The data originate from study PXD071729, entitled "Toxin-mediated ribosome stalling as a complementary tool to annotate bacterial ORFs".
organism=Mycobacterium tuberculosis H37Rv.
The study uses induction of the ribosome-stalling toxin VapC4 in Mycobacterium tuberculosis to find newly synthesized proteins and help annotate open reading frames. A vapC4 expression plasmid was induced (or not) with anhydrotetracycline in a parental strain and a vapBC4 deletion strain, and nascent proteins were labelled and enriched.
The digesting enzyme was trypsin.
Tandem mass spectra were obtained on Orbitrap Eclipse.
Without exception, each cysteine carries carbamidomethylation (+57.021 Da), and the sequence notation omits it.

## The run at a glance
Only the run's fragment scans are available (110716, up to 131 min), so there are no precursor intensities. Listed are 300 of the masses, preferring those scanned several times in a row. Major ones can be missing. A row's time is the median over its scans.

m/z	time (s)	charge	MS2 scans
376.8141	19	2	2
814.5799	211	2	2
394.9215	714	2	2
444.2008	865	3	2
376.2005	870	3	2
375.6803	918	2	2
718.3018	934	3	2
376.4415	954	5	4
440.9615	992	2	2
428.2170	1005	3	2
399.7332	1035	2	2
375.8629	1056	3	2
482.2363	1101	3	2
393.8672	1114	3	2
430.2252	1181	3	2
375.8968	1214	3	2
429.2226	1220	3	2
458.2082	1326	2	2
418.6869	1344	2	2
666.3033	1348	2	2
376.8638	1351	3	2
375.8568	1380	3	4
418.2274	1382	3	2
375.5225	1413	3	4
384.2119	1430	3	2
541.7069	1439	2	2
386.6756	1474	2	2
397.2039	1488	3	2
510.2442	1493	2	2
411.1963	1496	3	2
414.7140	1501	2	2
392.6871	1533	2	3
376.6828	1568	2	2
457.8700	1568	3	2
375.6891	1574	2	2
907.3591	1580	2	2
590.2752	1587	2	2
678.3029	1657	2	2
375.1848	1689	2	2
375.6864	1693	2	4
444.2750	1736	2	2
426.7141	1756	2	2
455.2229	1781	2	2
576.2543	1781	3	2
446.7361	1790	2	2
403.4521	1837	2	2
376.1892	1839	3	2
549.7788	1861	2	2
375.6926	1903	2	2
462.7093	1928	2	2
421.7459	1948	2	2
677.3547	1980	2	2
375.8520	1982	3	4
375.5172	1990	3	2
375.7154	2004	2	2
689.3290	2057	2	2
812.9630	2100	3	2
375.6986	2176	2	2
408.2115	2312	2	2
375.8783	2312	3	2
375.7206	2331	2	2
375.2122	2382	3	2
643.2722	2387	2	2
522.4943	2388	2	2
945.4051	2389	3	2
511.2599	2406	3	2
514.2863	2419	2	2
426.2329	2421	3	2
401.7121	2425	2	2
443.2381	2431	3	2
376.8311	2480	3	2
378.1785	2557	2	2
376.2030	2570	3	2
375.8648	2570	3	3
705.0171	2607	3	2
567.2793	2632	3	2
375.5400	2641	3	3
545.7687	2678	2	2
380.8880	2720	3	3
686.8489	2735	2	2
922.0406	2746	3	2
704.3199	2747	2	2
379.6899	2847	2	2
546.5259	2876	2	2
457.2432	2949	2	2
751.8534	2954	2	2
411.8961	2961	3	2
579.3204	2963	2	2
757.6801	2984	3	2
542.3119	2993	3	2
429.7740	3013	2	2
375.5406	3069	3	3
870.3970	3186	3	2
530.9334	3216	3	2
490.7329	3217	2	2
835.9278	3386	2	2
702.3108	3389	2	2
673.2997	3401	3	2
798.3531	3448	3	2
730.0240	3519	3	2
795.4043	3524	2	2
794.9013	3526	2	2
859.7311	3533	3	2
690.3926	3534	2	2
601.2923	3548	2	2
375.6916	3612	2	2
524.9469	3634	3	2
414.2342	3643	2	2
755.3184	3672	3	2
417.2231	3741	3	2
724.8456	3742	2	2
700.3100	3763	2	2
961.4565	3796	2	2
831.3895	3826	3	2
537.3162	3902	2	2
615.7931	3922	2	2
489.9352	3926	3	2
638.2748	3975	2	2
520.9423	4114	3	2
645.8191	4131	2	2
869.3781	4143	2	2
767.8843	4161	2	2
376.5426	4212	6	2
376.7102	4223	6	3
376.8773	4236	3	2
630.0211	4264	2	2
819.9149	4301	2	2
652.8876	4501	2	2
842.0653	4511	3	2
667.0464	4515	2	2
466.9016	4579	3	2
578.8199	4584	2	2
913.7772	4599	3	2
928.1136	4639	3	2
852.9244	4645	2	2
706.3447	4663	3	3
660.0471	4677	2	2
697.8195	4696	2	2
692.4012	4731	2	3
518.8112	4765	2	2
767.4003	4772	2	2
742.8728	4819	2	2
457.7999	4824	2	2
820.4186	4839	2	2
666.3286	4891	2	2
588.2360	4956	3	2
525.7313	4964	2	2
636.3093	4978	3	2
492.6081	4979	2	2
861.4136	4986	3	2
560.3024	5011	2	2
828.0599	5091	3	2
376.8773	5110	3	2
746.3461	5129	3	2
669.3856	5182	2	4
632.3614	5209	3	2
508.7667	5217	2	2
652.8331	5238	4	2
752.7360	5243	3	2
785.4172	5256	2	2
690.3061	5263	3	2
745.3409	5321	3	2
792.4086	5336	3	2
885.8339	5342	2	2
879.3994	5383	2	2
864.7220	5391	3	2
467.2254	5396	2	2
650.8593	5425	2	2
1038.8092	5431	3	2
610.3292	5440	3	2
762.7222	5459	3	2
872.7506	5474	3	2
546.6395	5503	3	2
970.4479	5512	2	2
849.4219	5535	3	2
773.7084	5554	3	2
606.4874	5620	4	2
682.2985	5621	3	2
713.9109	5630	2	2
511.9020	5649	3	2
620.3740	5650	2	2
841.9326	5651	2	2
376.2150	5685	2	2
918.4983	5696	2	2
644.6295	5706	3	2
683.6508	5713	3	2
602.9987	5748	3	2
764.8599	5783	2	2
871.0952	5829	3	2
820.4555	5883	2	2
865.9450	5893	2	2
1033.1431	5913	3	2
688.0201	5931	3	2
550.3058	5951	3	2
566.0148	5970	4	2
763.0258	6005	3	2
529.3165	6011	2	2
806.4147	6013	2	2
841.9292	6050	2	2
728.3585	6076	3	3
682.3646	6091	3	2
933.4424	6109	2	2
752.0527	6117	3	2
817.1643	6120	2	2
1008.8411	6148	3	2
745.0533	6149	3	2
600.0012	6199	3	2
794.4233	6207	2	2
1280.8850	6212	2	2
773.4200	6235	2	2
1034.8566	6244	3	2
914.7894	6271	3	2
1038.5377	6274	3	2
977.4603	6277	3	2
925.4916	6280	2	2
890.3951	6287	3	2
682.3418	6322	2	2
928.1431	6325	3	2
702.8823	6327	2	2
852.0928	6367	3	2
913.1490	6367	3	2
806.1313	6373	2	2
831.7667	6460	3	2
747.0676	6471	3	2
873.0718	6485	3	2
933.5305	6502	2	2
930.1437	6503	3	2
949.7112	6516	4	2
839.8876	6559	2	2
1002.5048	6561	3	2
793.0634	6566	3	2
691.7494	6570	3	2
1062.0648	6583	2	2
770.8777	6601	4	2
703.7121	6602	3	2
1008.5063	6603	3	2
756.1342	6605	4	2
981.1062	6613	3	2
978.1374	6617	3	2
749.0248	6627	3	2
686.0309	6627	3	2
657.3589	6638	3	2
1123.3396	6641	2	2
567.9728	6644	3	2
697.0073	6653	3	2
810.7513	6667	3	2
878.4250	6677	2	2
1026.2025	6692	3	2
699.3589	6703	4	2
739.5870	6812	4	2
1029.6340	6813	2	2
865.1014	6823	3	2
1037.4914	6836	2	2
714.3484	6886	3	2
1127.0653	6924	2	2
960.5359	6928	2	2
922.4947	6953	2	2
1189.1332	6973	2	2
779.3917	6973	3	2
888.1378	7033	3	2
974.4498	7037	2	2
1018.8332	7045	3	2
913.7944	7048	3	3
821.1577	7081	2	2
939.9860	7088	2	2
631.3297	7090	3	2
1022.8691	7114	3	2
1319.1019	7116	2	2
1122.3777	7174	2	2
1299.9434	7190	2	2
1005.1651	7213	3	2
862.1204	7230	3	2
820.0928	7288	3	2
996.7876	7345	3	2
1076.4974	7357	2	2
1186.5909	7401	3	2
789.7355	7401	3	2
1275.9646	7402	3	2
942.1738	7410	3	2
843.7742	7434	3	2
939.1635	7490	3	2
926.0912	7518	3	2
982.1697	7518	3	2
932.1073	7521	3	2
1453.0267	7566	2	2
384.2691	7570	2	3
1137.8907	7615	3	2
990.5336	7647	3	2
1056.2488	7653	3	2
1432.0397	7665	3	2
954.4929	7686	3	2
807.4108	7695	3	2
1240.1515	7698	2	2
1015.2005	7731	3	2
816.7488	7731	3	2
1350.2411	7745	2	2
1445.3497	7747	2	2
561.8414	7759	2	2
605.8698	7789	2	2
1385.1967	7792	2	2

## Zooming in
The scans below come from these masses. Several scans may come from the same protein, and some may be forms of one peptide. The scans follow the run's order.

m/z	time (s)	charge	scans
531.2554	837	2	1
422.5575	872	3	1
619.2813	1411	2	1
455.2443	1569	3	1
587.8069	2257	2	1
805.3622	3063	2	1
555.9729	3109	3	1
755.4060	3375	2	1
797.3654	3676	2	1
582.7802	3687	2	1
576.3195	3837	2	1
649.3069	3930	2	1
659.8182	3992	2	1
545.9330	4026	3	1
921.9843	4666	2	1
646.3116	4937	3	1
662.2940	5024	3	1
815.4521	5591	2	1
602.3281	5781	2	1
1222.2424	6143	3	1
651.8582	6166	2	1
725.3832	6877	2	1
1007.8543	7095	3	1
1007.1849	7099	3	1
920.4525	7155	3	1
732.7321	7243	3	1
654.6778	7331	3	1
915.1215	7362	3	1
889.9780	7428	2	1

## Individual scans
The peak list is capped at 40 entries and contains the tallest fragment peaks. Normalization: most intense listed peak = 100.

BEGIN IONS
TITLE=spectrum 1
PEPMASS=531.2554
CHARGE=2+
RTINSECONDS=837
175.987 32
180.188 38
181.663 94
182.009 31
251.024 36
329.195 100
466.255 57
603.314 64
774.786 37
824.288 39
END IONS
Identified fragments:
y3 +PGR	329.195
y4 +H	466.255
y5 +H	603.314
Putative peptide: SYAHHHPGR [90%]

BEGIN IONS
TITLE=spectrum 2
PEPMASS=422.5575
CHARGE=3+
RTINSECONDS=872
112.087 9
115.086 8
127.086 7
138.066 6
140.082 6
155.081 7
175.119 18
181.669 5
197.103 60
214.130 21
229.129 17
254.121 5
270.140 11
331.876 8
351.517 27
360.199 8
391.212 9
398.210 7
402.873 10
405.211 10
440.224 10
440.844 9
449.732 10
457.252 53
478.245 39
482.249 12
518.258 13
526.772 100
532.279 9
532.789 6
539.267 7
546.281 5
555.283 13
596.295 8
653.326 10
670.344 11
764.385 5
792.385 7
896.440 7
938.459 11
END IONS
Identified fragments:
y1 +R	175.119
y3 +GQ	360.199
y4 +P	457.252
y4++	229.129
y10++	449.732
y11++ +G	478.245
y12++ +P	526.772
y12+++	351.517
b2 +GR	214.130
b6	482.249
b7 +G	539.267
b7++	270.140
b8 +G	596.295
b10++ +GR	405.211
b13++ +PGQ	546.281
y4-NH3	440.224
y11-NH3	938.459
y12-NH3++	518.258
b2-NH3	197.103
b10-NH3	792.385
PG-CO internal	127.086
PG internal	155.081
imm. R-NH3	112.087
Putative peptide: GRPGGGGGGRPGQR [99%]

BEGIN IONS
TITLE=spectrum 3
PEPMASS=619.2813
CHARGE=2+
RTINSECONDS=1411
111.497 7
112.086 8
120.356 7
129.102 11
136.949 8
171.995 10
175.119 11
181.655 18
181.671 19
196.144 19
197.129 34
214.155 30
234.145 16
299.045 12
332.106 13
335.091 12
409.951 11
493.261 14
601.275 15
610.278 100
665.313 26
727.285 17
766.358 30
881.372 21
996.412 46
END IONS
Identified fragments:
y2 +SK	234.145
y5 +ATS	493.261
y7 +GD	665.313
y8 +T	766.358
y10 +DD	996.412
y1-H2O	129.102
b7-H2O	727.285
a2	214.155
parent-H2O++	610.278
DDT internal	332.106
Putative peptide: QIDDTGDATSSK [99%]

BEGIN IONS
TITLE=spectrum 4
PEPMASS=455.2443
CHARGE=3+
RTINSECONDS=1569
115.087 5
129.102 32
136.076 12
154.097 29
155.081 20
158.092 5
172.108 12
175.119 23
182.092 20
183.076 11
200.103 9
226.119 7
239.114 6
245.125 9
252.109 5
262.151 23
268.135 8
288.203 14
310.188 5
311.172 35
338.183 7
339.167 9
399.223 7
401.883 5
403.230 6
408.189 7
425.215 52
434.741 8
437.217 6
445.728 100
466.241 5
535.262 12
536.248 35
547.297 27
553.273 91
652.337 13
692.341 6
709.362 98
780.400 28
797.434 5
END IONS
Identified fragments:
y1 +R	175.119
y8	797.434
y8++	399.223
y9++ +A	434.741
y11++ +PQ	547.297
y1-NH3	158.092
a2	115.087
Putative peptide: AAQPQAPSAGGRPR [90%]
Another precursor seems to contribute: QAGVQYSR/2 at m/z 454.73, with b2 200.103, y2 262.151, y3 425.215, y4 553.273, y5 652.337, y6 709.362, y7 780.400

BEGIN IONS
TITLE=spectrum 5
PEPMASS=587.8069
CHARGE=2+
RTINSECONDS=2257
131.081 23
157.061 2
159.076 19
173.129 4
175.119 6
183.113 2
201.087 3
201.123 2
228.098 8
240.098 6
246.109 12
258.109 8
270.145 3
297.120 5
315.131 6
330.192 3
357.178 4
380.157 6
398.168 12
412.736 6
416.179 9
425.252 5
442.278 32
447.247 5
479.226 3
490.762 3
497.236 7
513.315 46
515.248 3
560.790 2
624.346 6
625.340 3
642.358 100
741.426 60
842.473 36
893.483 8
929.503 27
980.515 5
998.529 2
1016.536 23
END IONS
Identified fragments:
y1 +R	175.119
y4 +PVA	442.278
y5 +A	513.315
y6 +E	642.358
y7 +V	741.426
y8 +T	842.473
y9 +S	929.503
y10 +S	1016.536
b2 +SA	159.076
b3 +S	246.109
y4-NH3	425.252
y6-H2O	624.346
y8-H2O++	412.736
y10-H2O	998.529
b3-H2O	228.098
b4-H2O	315.131
b5-H2O	416.179
b6-H2O	515.248
a2	131.081
TV-CO internal	173.129
TV-H2O internal	183.113
EA internal	201.087
TV internal	201.123
Putative peptide: SASSTVEAPVAR [99%]

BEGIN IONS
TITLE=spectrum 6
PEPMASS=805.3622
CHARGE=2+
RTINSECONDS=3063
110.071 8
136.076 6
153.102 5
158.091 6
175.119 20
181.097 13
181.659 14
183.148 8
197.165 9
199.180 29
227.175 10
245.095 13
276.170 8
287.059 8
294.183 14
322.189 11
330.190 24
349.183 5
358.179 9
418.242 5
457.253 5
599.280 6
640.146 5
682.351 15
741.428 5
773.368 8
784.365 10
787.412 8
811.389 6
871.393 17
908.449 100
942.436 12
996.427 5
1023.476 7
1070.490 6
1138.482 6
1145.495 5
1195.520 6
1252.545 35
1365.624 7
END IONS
Identified fragments:
y1 +R	175.119
y2 +T	276.170
y4 +AA	418.242
y6 +YT	682.351
y7 +E	811.389
y8 +P	908.449
y9 +D	1023.476
y11 +GD	1195.520
y12 +G	1252.545
y13 +L	1365.624
b2 +M(ox)P	245.095
b3 +L	358.179
y1-NH3	158.091
b2-CH4SO	181.097
b3-CH4SO	294.183
imm. Y	136.076
Putative peptide: M(ox)PLGGDDPEYTAATR [99%]

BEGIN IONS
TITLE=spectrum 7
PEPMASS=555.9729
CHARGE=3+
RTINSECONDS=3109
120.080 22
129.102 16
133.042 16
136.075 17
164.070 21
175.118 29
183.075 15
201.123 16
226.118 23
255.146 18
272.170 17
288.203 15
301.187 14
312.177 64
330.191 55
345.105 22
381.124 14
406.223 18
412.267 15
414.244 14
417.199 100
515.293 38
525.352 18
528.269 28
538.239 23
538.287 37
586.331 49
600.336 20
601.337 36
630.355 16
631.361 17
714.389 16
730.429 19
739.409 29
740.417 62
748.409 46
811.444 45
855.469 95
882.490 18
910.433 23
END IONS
Identified fragments:
y1 +R	175.118
y2 +P	272.170
y4 +AA	414.244
y5 +T	515.293
y6 +A	586.331
y7 +Q	714.389
y8 +P	811.444
y8++	406.223
b4	412.267
b5 +L	525.352
b9	855.469
y2-NH3	255.146
Putative peptide: RLAALGGTDPQATAAPR [99%]

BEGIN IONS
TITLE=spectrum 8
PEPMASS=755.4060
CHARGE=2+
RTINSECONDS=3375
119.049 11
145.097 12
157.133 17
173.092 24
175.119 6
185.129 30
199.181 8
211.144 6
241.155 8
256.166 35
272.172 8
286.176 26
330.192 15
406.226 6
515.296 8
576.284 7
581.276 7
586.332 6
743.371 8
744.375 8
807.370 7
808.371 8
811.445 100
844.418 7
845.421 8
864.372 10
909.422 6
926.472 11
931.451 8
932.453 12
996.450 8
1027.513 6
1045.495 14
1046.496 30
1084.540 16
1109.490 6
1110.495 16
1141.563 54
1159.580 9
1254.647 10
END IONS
Relative to scan 7, the neutral mass is about 156.10 Da lighter. Shared peaks include that scan's y1, y2, y5, y6, y8 and y8++. Moved by the same mass: scan 7's b4 to 256.166 (b3 here).
Identified fragments:
y1 +R	175.119
y2 +P	272.172
y5 +TAA	515.296
y6 +A	586.332
y8 +PQ	811.445
y8++	406.226
y9 +D	926.472
y10 +T	1027.513
y11 +G	1084.540
y12 +G	1141.563
y13 +L	1254.647
b2 +LA	185.129
b3 +A	256.166
a2	157.133
AT-CO internal	145.097
AT internal	173.092
Putative peptide: LAALGGTDPQATAAPR [99%]

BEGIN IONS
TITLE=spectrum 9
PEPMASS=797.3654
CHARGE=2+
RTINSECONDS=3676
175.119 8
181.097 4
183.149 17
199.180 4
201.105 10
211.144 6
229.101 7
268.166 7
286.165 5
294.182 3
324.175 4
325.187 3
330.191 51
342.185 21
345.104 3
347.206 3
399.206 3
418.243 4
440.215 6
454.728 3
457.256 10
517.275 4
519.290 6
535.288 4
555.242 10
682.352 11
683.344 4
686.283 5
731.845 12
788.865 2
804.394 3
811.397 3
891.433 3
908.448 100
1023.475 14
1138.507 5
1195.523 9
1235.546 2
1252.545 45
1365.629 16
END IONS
Relative to scan 6, this peptide measures about 15.99 Da lighter. Recurring here: that scan's y4, y6, y7, y8, y9, y11, y12 and y13. Shifted by that mass: scan 6's b2 to 229.101, b3 to 342.185.
Identified fragments:
y1 +R	175.119
y3 +AT	347.206
y4 +A	418.243
y5 +T	519.290
y6 +Y	682.352
y7 +E	811.397
y8 +P	908.448
y8++	454.728
y9 +D	1023.475
y10 +D	1138.507
y11 +G	1195.523
y12 +G	1252.545
y13 +L	1365.629
y14++ +P	731.845
b2 +MP	229.101
b3 +L	342.185
b4 +G	399.206
b7 +GDD	686.283
b3-H2O	324.175
a2	201.105
PL-CO internal	183.149
PL internal	211.144
PLG internal	268.166
PLGG internal	325.187
GGDD internal	345.104
PLGGD internal	440.215
PLGGDD internal	555.242
Putative peptide: MPLGGDDPEYTAATR [99%]

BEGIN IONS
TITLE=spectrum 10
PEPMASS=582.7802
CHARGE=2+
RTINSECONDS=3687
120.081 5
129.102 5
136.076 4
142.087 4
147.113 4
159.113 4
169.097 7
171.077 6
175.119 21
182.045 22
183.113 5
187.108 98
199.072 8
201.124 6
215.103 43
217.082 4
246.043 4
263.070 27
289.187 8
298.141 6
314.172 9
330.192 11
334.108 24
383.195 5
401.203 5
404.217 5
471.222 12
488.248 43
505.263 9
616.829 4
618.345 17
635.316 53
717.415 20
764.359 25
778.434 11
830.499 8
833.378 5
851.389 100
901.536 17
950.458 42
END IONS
Identified fragments:
y1 +R	175.119
y4 +PTD	488.248
y5 +F	635.316
y6 +E	764.359
y7 +S	851.389
y8 +V	950.458
b2 +DV	215.103
b3 +V	314.172
b4 +S	401.203
y4-NH3	471.222
y7-H2O	833.378
b4-H2O	383.195
a2	187.108
SE-H2O internal	199.072
SE internal	217.082
imm. F	120.081
Putative peptide: DVVSEFPTDR [99%]

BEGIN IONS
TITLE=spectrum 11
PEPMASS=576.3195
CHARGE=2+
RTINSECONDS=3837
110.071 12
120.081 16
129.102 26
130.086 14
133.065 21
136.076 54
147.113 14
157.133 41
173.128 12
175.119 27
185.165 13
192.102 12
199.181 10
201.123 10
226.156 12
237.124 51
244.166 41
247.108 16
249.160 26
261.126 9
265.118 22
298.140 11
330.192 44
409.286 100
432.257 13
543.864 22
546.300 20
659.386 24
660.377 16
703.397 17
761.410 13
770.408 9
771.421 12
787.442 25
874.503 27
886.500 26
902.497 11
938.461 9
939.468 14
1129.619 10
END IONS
Identified fragments:
y1 +K	147.113
y7	703.397
b2 +TY	265.118
y1-H2O	129.102
y1-NH3	130.086
b2-H2O	247.108
a2	237.124
imm. Y	136.076
Putative peptide: TYAIVVADATK [90%]

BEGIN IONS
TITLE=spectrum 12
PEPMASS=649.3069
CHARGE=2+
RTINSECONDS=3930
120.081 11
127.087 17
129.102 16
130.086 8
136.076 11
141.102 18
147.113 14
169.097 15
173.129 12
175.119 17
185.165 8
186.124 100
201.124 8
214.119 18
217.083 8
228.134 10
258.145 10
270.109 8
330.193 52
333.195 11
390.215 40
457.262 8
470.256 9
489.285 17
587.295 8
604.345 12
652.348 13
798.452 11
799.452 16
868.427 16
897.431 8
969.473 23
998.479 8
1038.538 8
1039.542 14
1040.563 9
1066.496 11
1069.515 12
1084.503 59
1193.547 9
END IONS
Identified fragments:
y1 +K	147.113
y2 +W	333.195
y3 +G	390.215
y4 +V	489.285
y5 +Y	652.348
y7 +SE	868.427
y8 +T	969.473
y9 +D	1084.503
b2 +NV	214.119
y1-H2O	129.102
y1-NH3	130.086
y9-H2O	1066.496
a2	186.124
DT internal	217.083
imm. Y	136.076
Putative peptide: NVDTSEYVGWK [99%]

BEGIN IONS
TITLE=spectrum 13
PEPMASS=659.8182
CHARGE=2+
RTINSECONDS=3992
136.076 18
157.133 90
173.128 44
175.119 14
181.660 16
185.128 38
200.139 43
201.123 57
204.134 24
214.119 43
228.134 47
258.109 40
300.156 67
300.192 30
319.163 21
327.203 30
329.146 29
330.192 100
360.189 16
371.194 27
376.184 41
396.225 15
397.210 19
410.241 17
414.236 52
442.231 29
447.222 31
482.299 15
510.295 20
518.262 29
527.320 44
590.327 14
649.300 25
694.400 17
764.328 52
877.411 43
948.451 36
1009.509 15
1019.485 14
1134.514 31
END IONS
Identified fragments:
y2 +GK	204.134
y3 +N(deam)	319.163
y4 +G	376.184
y5 +A	447.222
y6 +A	518.262
y7 +M	649.300
y8 +D	764.328
y9 +I	877.411
y10 +A	948.451
y11 +A	1019.485
y12 +D	1134.514
b2 +AL	185.128
b3 +D	300.156
b4 +A	371.194
b5 +A	442.231
a2	157.133
a5	414.236
DAA internal	258.109
Putative peptide: ALDAAIDMAAGN(deam)GK [98%]

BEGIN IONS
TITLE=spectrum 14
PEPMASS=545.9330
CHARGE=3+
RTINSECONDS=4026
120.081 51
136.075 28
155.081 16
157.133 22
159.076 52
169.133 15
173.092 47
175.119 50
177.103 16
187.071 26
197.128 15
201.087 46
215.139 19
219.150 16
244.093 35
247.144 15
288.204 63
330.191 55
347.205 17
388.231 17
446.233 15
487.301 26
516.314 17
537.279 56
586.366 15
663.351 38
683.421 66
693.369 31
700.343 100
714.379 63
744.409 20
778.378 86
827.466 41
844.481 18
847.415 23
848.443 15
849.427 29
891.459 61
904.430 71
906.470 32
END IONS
Identified fragments:
y1 +R	175.119
y4 +GGV	388.231
y5 +V	487.301
y6 +V	586.366
y7 +P	683.421
imm. Y	136.075
Putative peptide: QEYDSMQAPVVGGVR [90%]

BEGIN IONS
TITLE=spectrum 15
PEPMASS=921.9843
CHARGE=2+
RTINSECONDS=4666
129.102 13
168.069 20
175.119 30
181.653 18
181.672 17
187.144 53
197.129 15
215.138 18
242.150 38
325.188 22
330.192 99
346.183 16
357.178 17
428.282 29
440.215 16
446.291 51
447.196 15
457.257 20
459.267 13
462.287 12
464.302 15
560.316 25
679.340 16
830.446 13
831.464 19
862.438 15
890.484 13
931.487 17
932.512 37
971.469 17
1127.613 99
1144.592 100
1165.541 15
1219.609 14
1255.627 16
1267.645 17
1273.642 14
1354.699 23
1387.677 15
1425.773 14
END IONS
Identified fragments:
y1 +R	175.119
y3 +NG	346.183
y4 +I	459.267
y5 +T	560.316
y8 +GTI	831.464
y9 +T	932.512
y11 +PD	1144.592
y13 +DQ	1387.677
b2 +TI	215.138
y12-NH3	1255.627
b2-H2O	197.129
b4-H2O	325.188
a2	187.144
IAG internal	242.150
LDQ internal	357.178
Putative peptide: TIAGLDQPDTGTITINGR [99%]

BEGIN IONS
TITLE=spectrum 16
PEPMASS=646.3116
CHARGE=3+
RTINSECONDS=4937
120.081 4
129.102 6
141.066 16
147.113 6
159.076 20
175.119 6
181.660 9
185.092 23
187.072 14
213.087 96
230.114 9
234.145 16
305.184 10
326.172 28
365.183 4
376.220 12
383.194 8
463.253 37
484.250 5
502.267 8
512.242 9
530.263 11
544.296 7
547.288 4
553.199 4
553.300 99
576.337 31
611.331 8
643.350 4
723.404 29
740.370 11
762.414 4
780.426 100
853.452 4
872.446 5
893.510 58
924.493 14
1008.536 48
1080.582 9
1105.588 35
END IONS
Identified fragments:
y1 +R	175.119
y5	611.331
y6 +E	740.370
y7 +I	853.452
y8 +A	924.493
y10 +GV	1080.582
Putative peptide: ANPDMEAQGVAIEAHLDR [90%]
Another precursor seems to contribute: GEPDLGFISAASK/2 at m/z 646.33, with y1 147.113, b2 187.072, y2 234.145, y3 305.184, y4 376.220, y5 463.253, y6 576.337, y7 723.404, y8 780.426, y9 893.510, y10 1008.536, y11 1105.588

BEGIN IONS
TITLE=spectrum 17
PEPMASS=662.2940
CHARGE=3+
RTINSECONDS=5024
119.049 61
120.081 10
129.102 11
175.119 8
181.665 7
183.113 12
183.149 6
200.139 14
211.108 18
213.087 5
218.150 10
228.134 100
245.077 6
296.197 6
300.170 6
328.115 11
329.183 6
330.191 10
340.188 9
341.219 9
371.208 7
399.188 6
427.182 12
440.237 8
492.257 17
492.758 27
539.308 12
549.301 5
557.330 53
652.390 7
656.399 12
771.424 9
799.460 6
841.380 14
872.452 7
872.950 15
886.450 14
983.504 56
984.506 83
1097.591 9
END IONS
Identified fragments:
y1 +R	175.119
y3 +QH	440.237
y4 +V	539.308
y5 +L	652.390
y6 +F	799.460
imm. F	120.081
Putative peptide: QADEFTCSSCFLVQHR [90%]
Another precursor seems to contribute: LNLPDDVPIEAK/2 at m/z 662.36, with y2 218.150, b2 228.134, b3 341.219, y5 557.330, y6 656.399, y7 771.424, y8 886.450, y9 983.504

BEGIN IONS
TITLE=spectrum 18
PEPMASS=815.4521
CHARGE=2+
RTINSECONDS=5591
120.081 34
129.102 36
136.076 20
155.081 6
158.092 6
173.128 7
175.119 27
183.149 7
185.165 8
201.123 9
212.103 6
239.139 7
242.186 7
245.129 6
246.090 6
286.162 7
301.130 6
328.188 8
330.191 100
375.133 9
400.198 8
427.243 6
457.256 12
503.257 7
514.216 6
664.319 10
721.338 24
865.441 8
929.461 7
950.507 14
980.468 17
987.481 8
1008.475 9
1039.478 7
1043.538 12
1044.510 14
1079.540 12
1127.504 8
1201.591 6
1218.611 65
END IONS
Identified fragments:
y1 +R	175.119
y8	1008.475
y10 +PI	1218.611
y1-NH3	158.092
y10-NH3	1201.591
imm. Y	136.076
Putative peptide: GLLKPIYEENQLGR [60%]

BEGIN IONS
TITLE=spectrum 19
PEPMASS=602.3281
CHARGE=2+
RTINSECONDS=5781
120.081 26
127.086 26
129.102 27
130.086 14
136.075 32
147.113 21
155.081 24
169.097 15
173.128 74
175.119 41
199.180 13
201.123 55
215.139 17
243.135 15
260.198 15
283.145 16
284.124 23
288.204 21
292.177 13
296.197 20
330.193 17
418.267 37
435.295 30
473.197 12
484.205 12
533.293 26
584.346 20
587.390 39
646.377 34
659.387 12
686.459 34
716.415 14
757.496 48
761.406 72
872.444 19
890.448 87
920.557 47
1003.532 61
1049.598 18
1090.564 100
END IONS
Identified fragments:
y1 +K	147.113
y2 +L	260.198
y4 +SA	418.267
y5 +D	533.293
y6 +L	646.377
y7 +D	761.406
y8 +E	890.448
y9 +L	1003.532
y10 +S	1090.564
b2 +IS	201.123
y1-H2O	129.102
y1-NH3	130.086
y8-H2O	872.444
b3-H2O	296.197
a2	173.128
LE-CO internal	215.139
LE internal	243.135
Putative peptide: ISLEDLDSALK [99%]

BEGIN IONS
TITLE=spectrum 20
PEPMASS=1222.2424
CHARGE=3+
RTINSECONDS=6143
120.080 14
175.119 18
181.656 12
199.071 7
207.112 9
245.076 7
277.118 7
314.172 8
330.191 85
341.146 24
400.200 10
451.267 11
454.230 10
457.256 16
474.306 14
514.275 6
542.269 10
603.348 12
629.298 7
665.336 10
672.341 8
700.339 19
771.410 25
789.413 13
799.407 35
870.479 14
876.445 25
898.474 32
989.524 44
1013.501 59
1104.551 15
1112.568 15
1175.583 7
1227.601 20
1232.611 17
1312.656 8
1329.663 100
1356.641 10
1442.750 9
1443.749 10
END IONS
Identified fragments:
y1 +R	175.119
y4 +LSV	474.306
y5 +E	603.348
y7 +GE	789.413
y8 +S	876.445
y9 +L	989.524
y10 +D	1104.551
y11 +A	1175.583
y12 +G	1232.611
y13 +P	1329.663
y13++	665.336
y14 +L	1442.750
b3 +RNE	400.200
b5 +AA	542.269
b6 +S	629.298
b7 +A	700.339
b8 +V	799.407
b9 +V	898.474
b10 +D	1013.501
b11 +V	1112.568
b12 +D	1227.601
b13 +E	1356.641
y7-H2O	771.410
y13-NH3	1312.656
a5	514.275
a7	672.341
a9	870.479
DE internal	245.076
FE internal	277.118
VVD internal	314.172
PGAD internal	341.146
PGADL internal	454.230
imm. F	120.080
y14 13C	1443.749
Putative peptide: RNEAASAVVDVDESESAESFELPGADLSGEELSVR [99%]

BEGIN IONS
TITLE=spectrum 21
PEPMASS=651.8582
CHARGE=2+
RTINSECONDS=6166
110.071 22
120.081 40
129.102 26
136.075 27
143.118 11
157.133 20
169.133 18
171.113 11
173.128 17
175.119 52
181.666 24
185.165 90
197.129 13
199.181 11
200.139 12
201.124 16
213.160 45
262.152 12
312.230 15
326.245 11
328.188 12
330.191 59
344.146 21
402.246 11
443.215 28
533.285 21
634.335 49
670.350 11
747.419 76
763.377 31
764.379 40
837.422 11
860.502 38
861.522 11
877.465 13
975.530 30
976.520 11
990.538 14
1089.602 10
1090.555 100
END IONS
Identified fragments:
y1 +R	175.119
y3 +LN	402.246
y4 +M	533.285
y5 +T	634.335
y6 +I	747.419
y7 +I	860.502
y8 +D	975.530
y9 +D	1090.555
b2 +VI	213.160
b3 +D	328.188
b4 +D	443.215
a2	185.165
IDD internal	344.146
Putative peptide: VIDDIITMLNR [99%]

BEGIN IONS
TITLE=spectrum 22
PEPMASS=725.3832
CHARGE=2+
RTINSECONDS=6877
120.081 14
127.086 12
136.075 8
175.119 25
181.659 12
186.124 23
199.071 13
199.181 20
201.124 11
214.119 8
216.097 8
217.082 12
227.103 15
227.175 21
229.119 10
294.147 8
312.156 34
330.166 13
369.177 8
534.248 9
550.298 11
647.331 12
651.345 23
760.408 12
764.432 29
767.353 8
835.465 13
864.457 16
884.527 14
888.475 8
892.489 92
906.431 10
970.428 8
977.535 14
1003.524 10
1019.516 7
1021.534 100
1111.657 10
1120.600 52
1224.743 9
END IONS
Identified fragments:
y1 +R	175.119
y4 +FLD	550.298
y5 +T	651.345
y6 +L	764.432
y7 +A	835.465
y8 +G	892.489
y9 +E	1021.534
y10 +V	1120.600
b2 +ES	217.082
b3 +I	330.166
y9-H2O	1003.524
b2-H2O	199.071
b3-H2O	312.156
SI internal	201.124
VE internal	229.119
imm. F	120.081
Putative peptide: ESIVEGALTFLDR [99%]

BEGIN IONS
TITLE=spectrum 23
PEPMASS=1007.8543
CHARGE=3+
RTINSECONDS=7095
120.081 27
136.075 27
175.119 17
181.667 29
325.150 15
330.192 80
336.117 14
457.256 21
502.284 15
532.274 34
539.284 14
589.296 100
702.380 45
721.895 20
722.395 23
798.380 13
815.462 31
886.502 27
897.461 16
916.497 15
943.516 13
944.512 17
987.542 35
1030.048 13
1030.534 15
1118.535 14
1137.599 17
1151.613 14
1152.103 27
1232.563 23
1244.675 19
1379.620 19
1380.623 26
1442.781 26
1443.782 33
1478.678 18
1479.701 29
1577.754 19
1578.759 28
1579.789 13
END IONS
Identified fragments:
y6	532.274
y7 +G	589.296
y8 +L	702.380
y9 +L	815.462
y10 +A	886.502
y11 +T	987.542
y14 +GSL	1244.675
y16 +PT	1442.781
y16++	721.895
b3 +YGD	336.117
b11	1232.563
b12 +F	1379.620
b13 +V	1478.678
b14 +V	1577.754
y20-NH3++	943.516
imm. F	120.081
imm. Y	136.075
y16++ 13C	722.395
b12 13C	1380.623
y16 13C	1443.782
b14 13C	1578.759
Putative peptide: YGDFVALDHVDFVVPTGSLTALLGPSGSGK with an M+2 precursor [90%]

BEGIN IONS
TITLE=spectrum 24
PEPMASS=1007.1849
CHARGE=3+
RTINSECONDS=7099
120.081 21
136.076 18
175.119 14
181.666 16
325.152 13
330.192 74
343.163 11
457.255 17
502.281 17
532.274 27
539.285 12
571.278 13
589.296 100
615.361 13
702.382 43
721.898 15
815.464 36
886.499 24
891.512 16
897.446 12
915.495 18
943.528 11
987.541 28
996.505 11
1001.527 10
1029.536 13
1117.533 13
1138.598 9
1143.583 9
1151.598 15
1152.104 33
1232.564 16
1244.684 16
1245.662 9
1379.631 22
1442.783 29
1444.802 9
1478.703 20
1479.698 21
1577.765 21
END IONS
Identified fragments:
y6	532.274
y7 +G	589.296
y8 +L	702.382
y9 +L	815.464
y10 +A	886.499
y11 +T	987.541
y14 +GSL	1244.684
y16 +PT	1442.783
y16++	721.898
b10	1117.533
b11 +D	1232.564
b12 +F	1379.631
b13 +V	1478.703
b14 +V	1577.765
y7-H2O	571.278
PTGS internal	343.163
imm. F	120.081
imm. Y	136.076
b13 13C	1479.698
Putative peptide: YGDFVALDHVDFVVPTGSLTALLGPSGSGK [90%]

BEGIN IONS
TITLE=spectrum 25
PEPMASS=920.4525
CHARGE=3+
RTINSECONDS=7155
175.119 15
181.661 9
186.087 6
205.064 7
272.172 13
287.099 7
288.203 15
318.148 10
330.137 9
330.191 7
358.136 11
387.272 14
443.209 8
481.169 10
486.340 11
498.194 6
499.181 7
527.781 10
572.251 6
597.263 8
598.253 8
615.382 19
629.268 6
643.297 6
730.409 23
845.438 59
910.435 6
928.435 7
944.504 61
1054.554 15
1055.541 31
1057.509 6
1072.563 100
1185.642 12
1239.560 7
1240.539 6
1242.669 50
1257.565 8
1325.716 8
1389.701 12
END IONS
Identified fragments:
y1 +R	175.119
y2 +L	288.203
y3 +V	387.272
y4 +V	486.340
y5 +E	615.382
y6 +D	730.409
y7 +D	845.438
y8 +V	944.504
y9 +Q	1072.563
y10 +I	1185.642
y11 +G	1242.669
y12 +M(ox)	1389.701
b3 +GDN	287.099
b4 +A	358.136
b10	928.435
b13 +EEA	1257.565
y9-H2O	1054.554
y9-NH3	1055.541
y9-H2O++	527.781
b6-H2O	498.194
b6-NH3	499.181
b7-H2O	597.263
b7-NH3	598.253
b10-H2O	910.435
b13-H2O	1239.560
b13-NH3	1240.539
NA internal	186.087
M(ox)G internal	205.064
LM(ox)G internal	318.148
Putative peptide: GDNAGTVEALEEALM(ox)GIQVDDEVVLR [99%]

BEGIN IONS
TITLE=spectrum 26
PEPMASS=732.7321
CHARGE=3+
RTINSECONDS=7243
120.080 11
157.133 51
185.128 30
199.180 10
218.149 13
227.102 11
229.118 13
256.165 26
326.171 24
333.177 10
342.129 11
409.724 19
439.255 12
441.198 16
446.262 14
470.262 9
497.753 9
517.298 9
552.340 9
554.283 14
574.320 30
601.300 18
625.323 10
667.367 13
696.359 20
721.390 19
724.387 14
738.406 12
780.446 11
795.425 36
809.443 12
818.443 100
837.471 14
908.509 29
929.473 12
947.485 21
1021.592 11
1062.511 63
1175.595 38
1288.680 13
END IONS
Identified fragments:
y2 +AK	218.149
y3 +D	333.177
y4 +L	446.262
y5 +A	517.298
y6 +G	574.320
y7 +F	721.390
y8 +P	818.443
y8++	409.724
y9 +E	947.485
y10 +D	1062.511
y11 +L	1175.595
y12 +L	1288.680
b2 +AL	185.128
b3 +A	256.165
b5 +VD	470.262
b7 +PE	696.359
b8 +V	795.425
b9 +L	908.509
b10 +L	1021.592
y9-H2O	929.473
a2	157.133
PE internal	227.102
EV internal	229.118
PEV internal	326.171
DPE internal	342.129
PEVL internal	439.255
VDPE internal	441.198
PEVLL internal	552.340
PFGALD internal	601.300
imm. F	120.080
Putative peptide: ALAVDPEVLLLDEPFGALDAK [99%]

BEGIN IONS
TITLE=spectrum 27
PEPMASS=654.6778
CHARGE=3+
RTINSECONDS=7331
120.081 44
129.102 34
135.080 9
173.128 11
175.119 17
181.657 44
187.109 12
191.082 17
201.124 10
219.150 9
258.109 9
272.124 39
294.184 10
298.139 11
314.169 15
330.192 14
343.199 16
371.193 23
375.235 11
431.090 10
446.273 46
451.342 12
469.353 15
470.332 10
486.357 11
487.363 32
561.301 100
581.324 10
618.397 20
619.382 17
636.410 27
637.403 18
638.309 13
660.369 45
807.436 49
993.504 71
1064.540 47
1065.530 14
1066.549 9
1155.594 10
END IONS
Identified fragments:
y1 +R	175.119
y3 +SL	375.235
y4 +A	446.273
y5 +D	561.301
y6 +V	660.369
y7 +F	807.436
y9 +GE	993.504
y10 +A	1064.540
b3 +GVD	272.124
b4 +V	371.193
b12	1155.594
a2	129.102
a4	343.199
SL-CO internal	173.128
SL internal	201.124
AGE internal	258.109
VDV internal	314.169
imm. F	120.081
Putative peptide: GVDVVLDSLAGEFVDASLR [99%]

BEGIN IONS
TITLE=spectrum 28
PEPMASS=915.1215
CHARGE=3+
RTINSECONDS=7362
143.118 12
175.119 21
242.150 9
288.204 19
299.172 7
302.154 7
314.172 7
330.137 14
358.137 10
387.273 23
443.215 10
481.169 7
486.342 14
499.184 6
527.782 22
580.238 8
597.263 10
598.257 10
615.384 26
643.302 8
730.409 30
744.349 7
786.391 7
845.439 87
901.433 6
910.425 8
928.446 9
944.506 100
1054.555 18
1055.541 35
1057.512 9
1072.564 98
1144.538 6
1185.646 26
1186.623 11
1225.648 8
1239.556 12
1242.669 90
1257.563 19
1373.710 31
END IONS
Relative to scan 25, this peptide measures about 15.99 Da lighter. Recurring here: that scan's y4, y5, y6, y7, y8, y9, y10 and y11. Shifted by that mass: that scan's y12 to 1373.710.
Identified fragments:
y1 +R	175.119
y2 +L	288.204
y3 +V	387.273
y4 +V	486.342
y5 +E	615.384
y6 +D	730.409
y7 +D	845.439
y8 +V	944.506
y9 +Q	1072.564
y10 +I	1185.646
y11 +G	1242.669
y12 +M	1373.710
b4	358.137
b10	928.446
b13 +EEA	1257.563
y9-H2O	1054.555
y9-NH3	1055.541
y9-H2O++	527.782
y11-NH3	1225.648
b6-NH3	499.184
b7-H2O	597.263
b10-H2O	910.425
b13-H2O	1239.556
IQ internal	242.150
GIQ internal	299.172
LMG internal	302.154
EAL internal	314.172
EALE internal	443.215
Putative peptide: GDNAGTVEALEEALMGIQVDDEVVLR [99%]

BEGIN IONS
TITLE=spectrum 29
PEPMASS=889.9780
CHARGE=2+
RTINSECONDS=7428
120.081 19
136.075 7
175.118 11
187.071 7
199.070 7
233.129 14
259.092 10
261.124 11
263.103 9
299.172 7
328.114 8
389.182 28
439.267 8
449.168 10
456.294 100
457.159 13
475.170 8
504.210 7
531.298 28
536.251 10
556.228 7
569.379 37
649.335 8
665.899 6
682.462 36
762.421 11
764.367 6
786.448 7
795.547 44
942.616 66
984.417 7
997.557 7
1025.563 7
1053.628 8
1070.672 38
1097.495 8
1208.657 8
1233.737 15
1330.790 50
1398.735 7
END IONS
Identified fragments:
y1 +R	175.118
y4 +PLA	456.294
y5 +I	569.379
y6 +L	682.462
y7 +L	795.547
y8 +F	942.616
y9 +Q	1070.672
y10 +Y	1233.737
y11 +P	1330.790
y11++	665.899
b2 +AD	187.071
b4 +FD	449.168
b8	984.417
b9 +L	1097.495
y4-NH3	439.267
PY-CO internal	233.129
PY internal	261.124
DF internal	263.103
PYQ internal	389.182
DPYQ internal	504.210
PYQF internal	536.251
PYQFL internal	649.335
PYQFLL internal	762.421
imm. F	120.081
imm. Y	136.075
Putative peptide: ADFDPYQFLLIPLAR [99%]

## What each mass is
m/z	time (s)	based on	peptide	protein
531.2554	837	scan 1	SYAHHHPGR	Rv0681
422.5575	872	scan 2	GRPGGGGGGRPGQR	infB
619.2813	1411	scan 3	QIDDTGDATSSK	Type I polyketide synthase (A0ABD4PX19)
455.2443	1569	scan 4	AAQPQAPSAGGRPR	Rv0681
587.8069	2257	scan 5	SASSTVEAPVAR	infB
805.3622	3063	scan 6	M(ox)PLGGDDPEYTAATR	Rv0681
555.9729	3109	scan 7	RLAALGGTDPQATAAPR	vapB32
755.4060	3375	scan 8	LAALGGTDPQATAAPR	vapB32
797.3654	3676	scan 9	MPLGGDDPEYTAATR	Rv0681
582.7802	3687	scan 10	DVVSEFPTDR	Type I polyketide synthase (A0ABD4PX19)
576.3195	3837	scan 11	TYAIVVADATK	cysA
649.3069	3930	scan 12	NVDTSEYVGWK	cdh
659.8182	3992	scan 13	ALDAAIDMAAGN(deam)GK	infB
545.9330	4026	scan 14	QEYDSMQAPVVGGVR	infB
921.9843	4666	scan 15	TIAGLDQPDTGTITINGR	cysA
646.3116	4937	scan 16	ANPDMEAQGVAIEAHLDR	infB
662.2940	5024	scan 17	QADEFTCSSCFLVQHR	dUTPase (I6YA17)
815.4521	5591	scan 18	GLLKPIYEENQLGR (uncertain)	infB, if the peptide is right
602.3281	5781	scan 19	ISLEDLDSALK	infB
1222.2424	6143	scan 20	RNEAASAVVDVDESESAESFELPGADLSGEELSVR	dUTPase (I6YA17)
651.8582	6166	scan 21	VIDDIITMLNR	Rv0681
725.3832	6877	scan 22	ESIVEGALTFLDR	Rv0681
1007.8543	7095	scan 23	YGDFVALDHVDFVVPTGSLTALLGPSGSGK with an M+2 precursor	cysA
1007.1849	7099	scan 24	YGDFVALDHVDFVVPTGSLTALLGPSGSGK	cysA
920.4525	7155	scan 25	GDNAGTVEALEEALM(ox)GIQVDDEVVLR	infB
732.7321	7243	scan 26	ALAVDPEVLLLDEPFGALDAK	cysA
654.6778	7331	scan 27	GVDVVLDSLAGEFVDASLR	Type I polyketide synthase (A0ABD4PX19)
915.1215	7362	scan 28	GDNAGTVEALEEALMGIQVDDEVVLR	infB
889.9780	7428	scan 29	ADFDPYQFLLIPLAR	cdh

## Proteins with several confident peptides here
- Scans 1, 4, 6, 9, 21 and 22: 5 peptides of Uncharacterized HTH-type transcriptional regulator Rv0681 (Rv0681, O53789). These scans cover residues 2-15, 32-44, 84-94, 114-122 and 129-143 of its 218 residues.
- Scans 2, 5, 13, 14, 16, 19, 25 and 28: 7 peptides of Translation initiation factor IF-2 (infB, P9WKK1). These scans cover residues 35-46, 78-91, 247-260, 286-300, 571-588, 685-695 and 706-731 of its 900 residues. Scan 18 may belong here too.
- Scans 3, 10 and 27: 3 peptides of Type I polyketide synthase (J8J21_07430, A0ABD4PX19). These scans cover residues 70-79, 1597-1615 and 1977-1988 of its 2107 residues.
- Scans 7 and 8: 2 peptides of Antitoxin VapB32 (vapB32, P9WJ33). These scans cover residues 43-59 of its 65 residues.
- Scans 11, 15, 23, 24 and 26: 4 peptides of Sulfate/thiosulfate import ATP-binding protein CysA (cysA, P9WQM1). These scans cover residues 2-12, 14-43, 49-66 and 148-168 of its 351 residues.
- Scans 12 and 29: 2 peptides of Probable CDP-diacylglycerol pyrophosphatase (cdh, P9WPG9). These scans cover residues 79-93 and 166-176 of its 260 residues.
- Scans 17 and 20: 2 peptides of dUTPase (Rv2699c, I6YA17). These scans cover residues 28-62 and 67-82 of its 100 residues.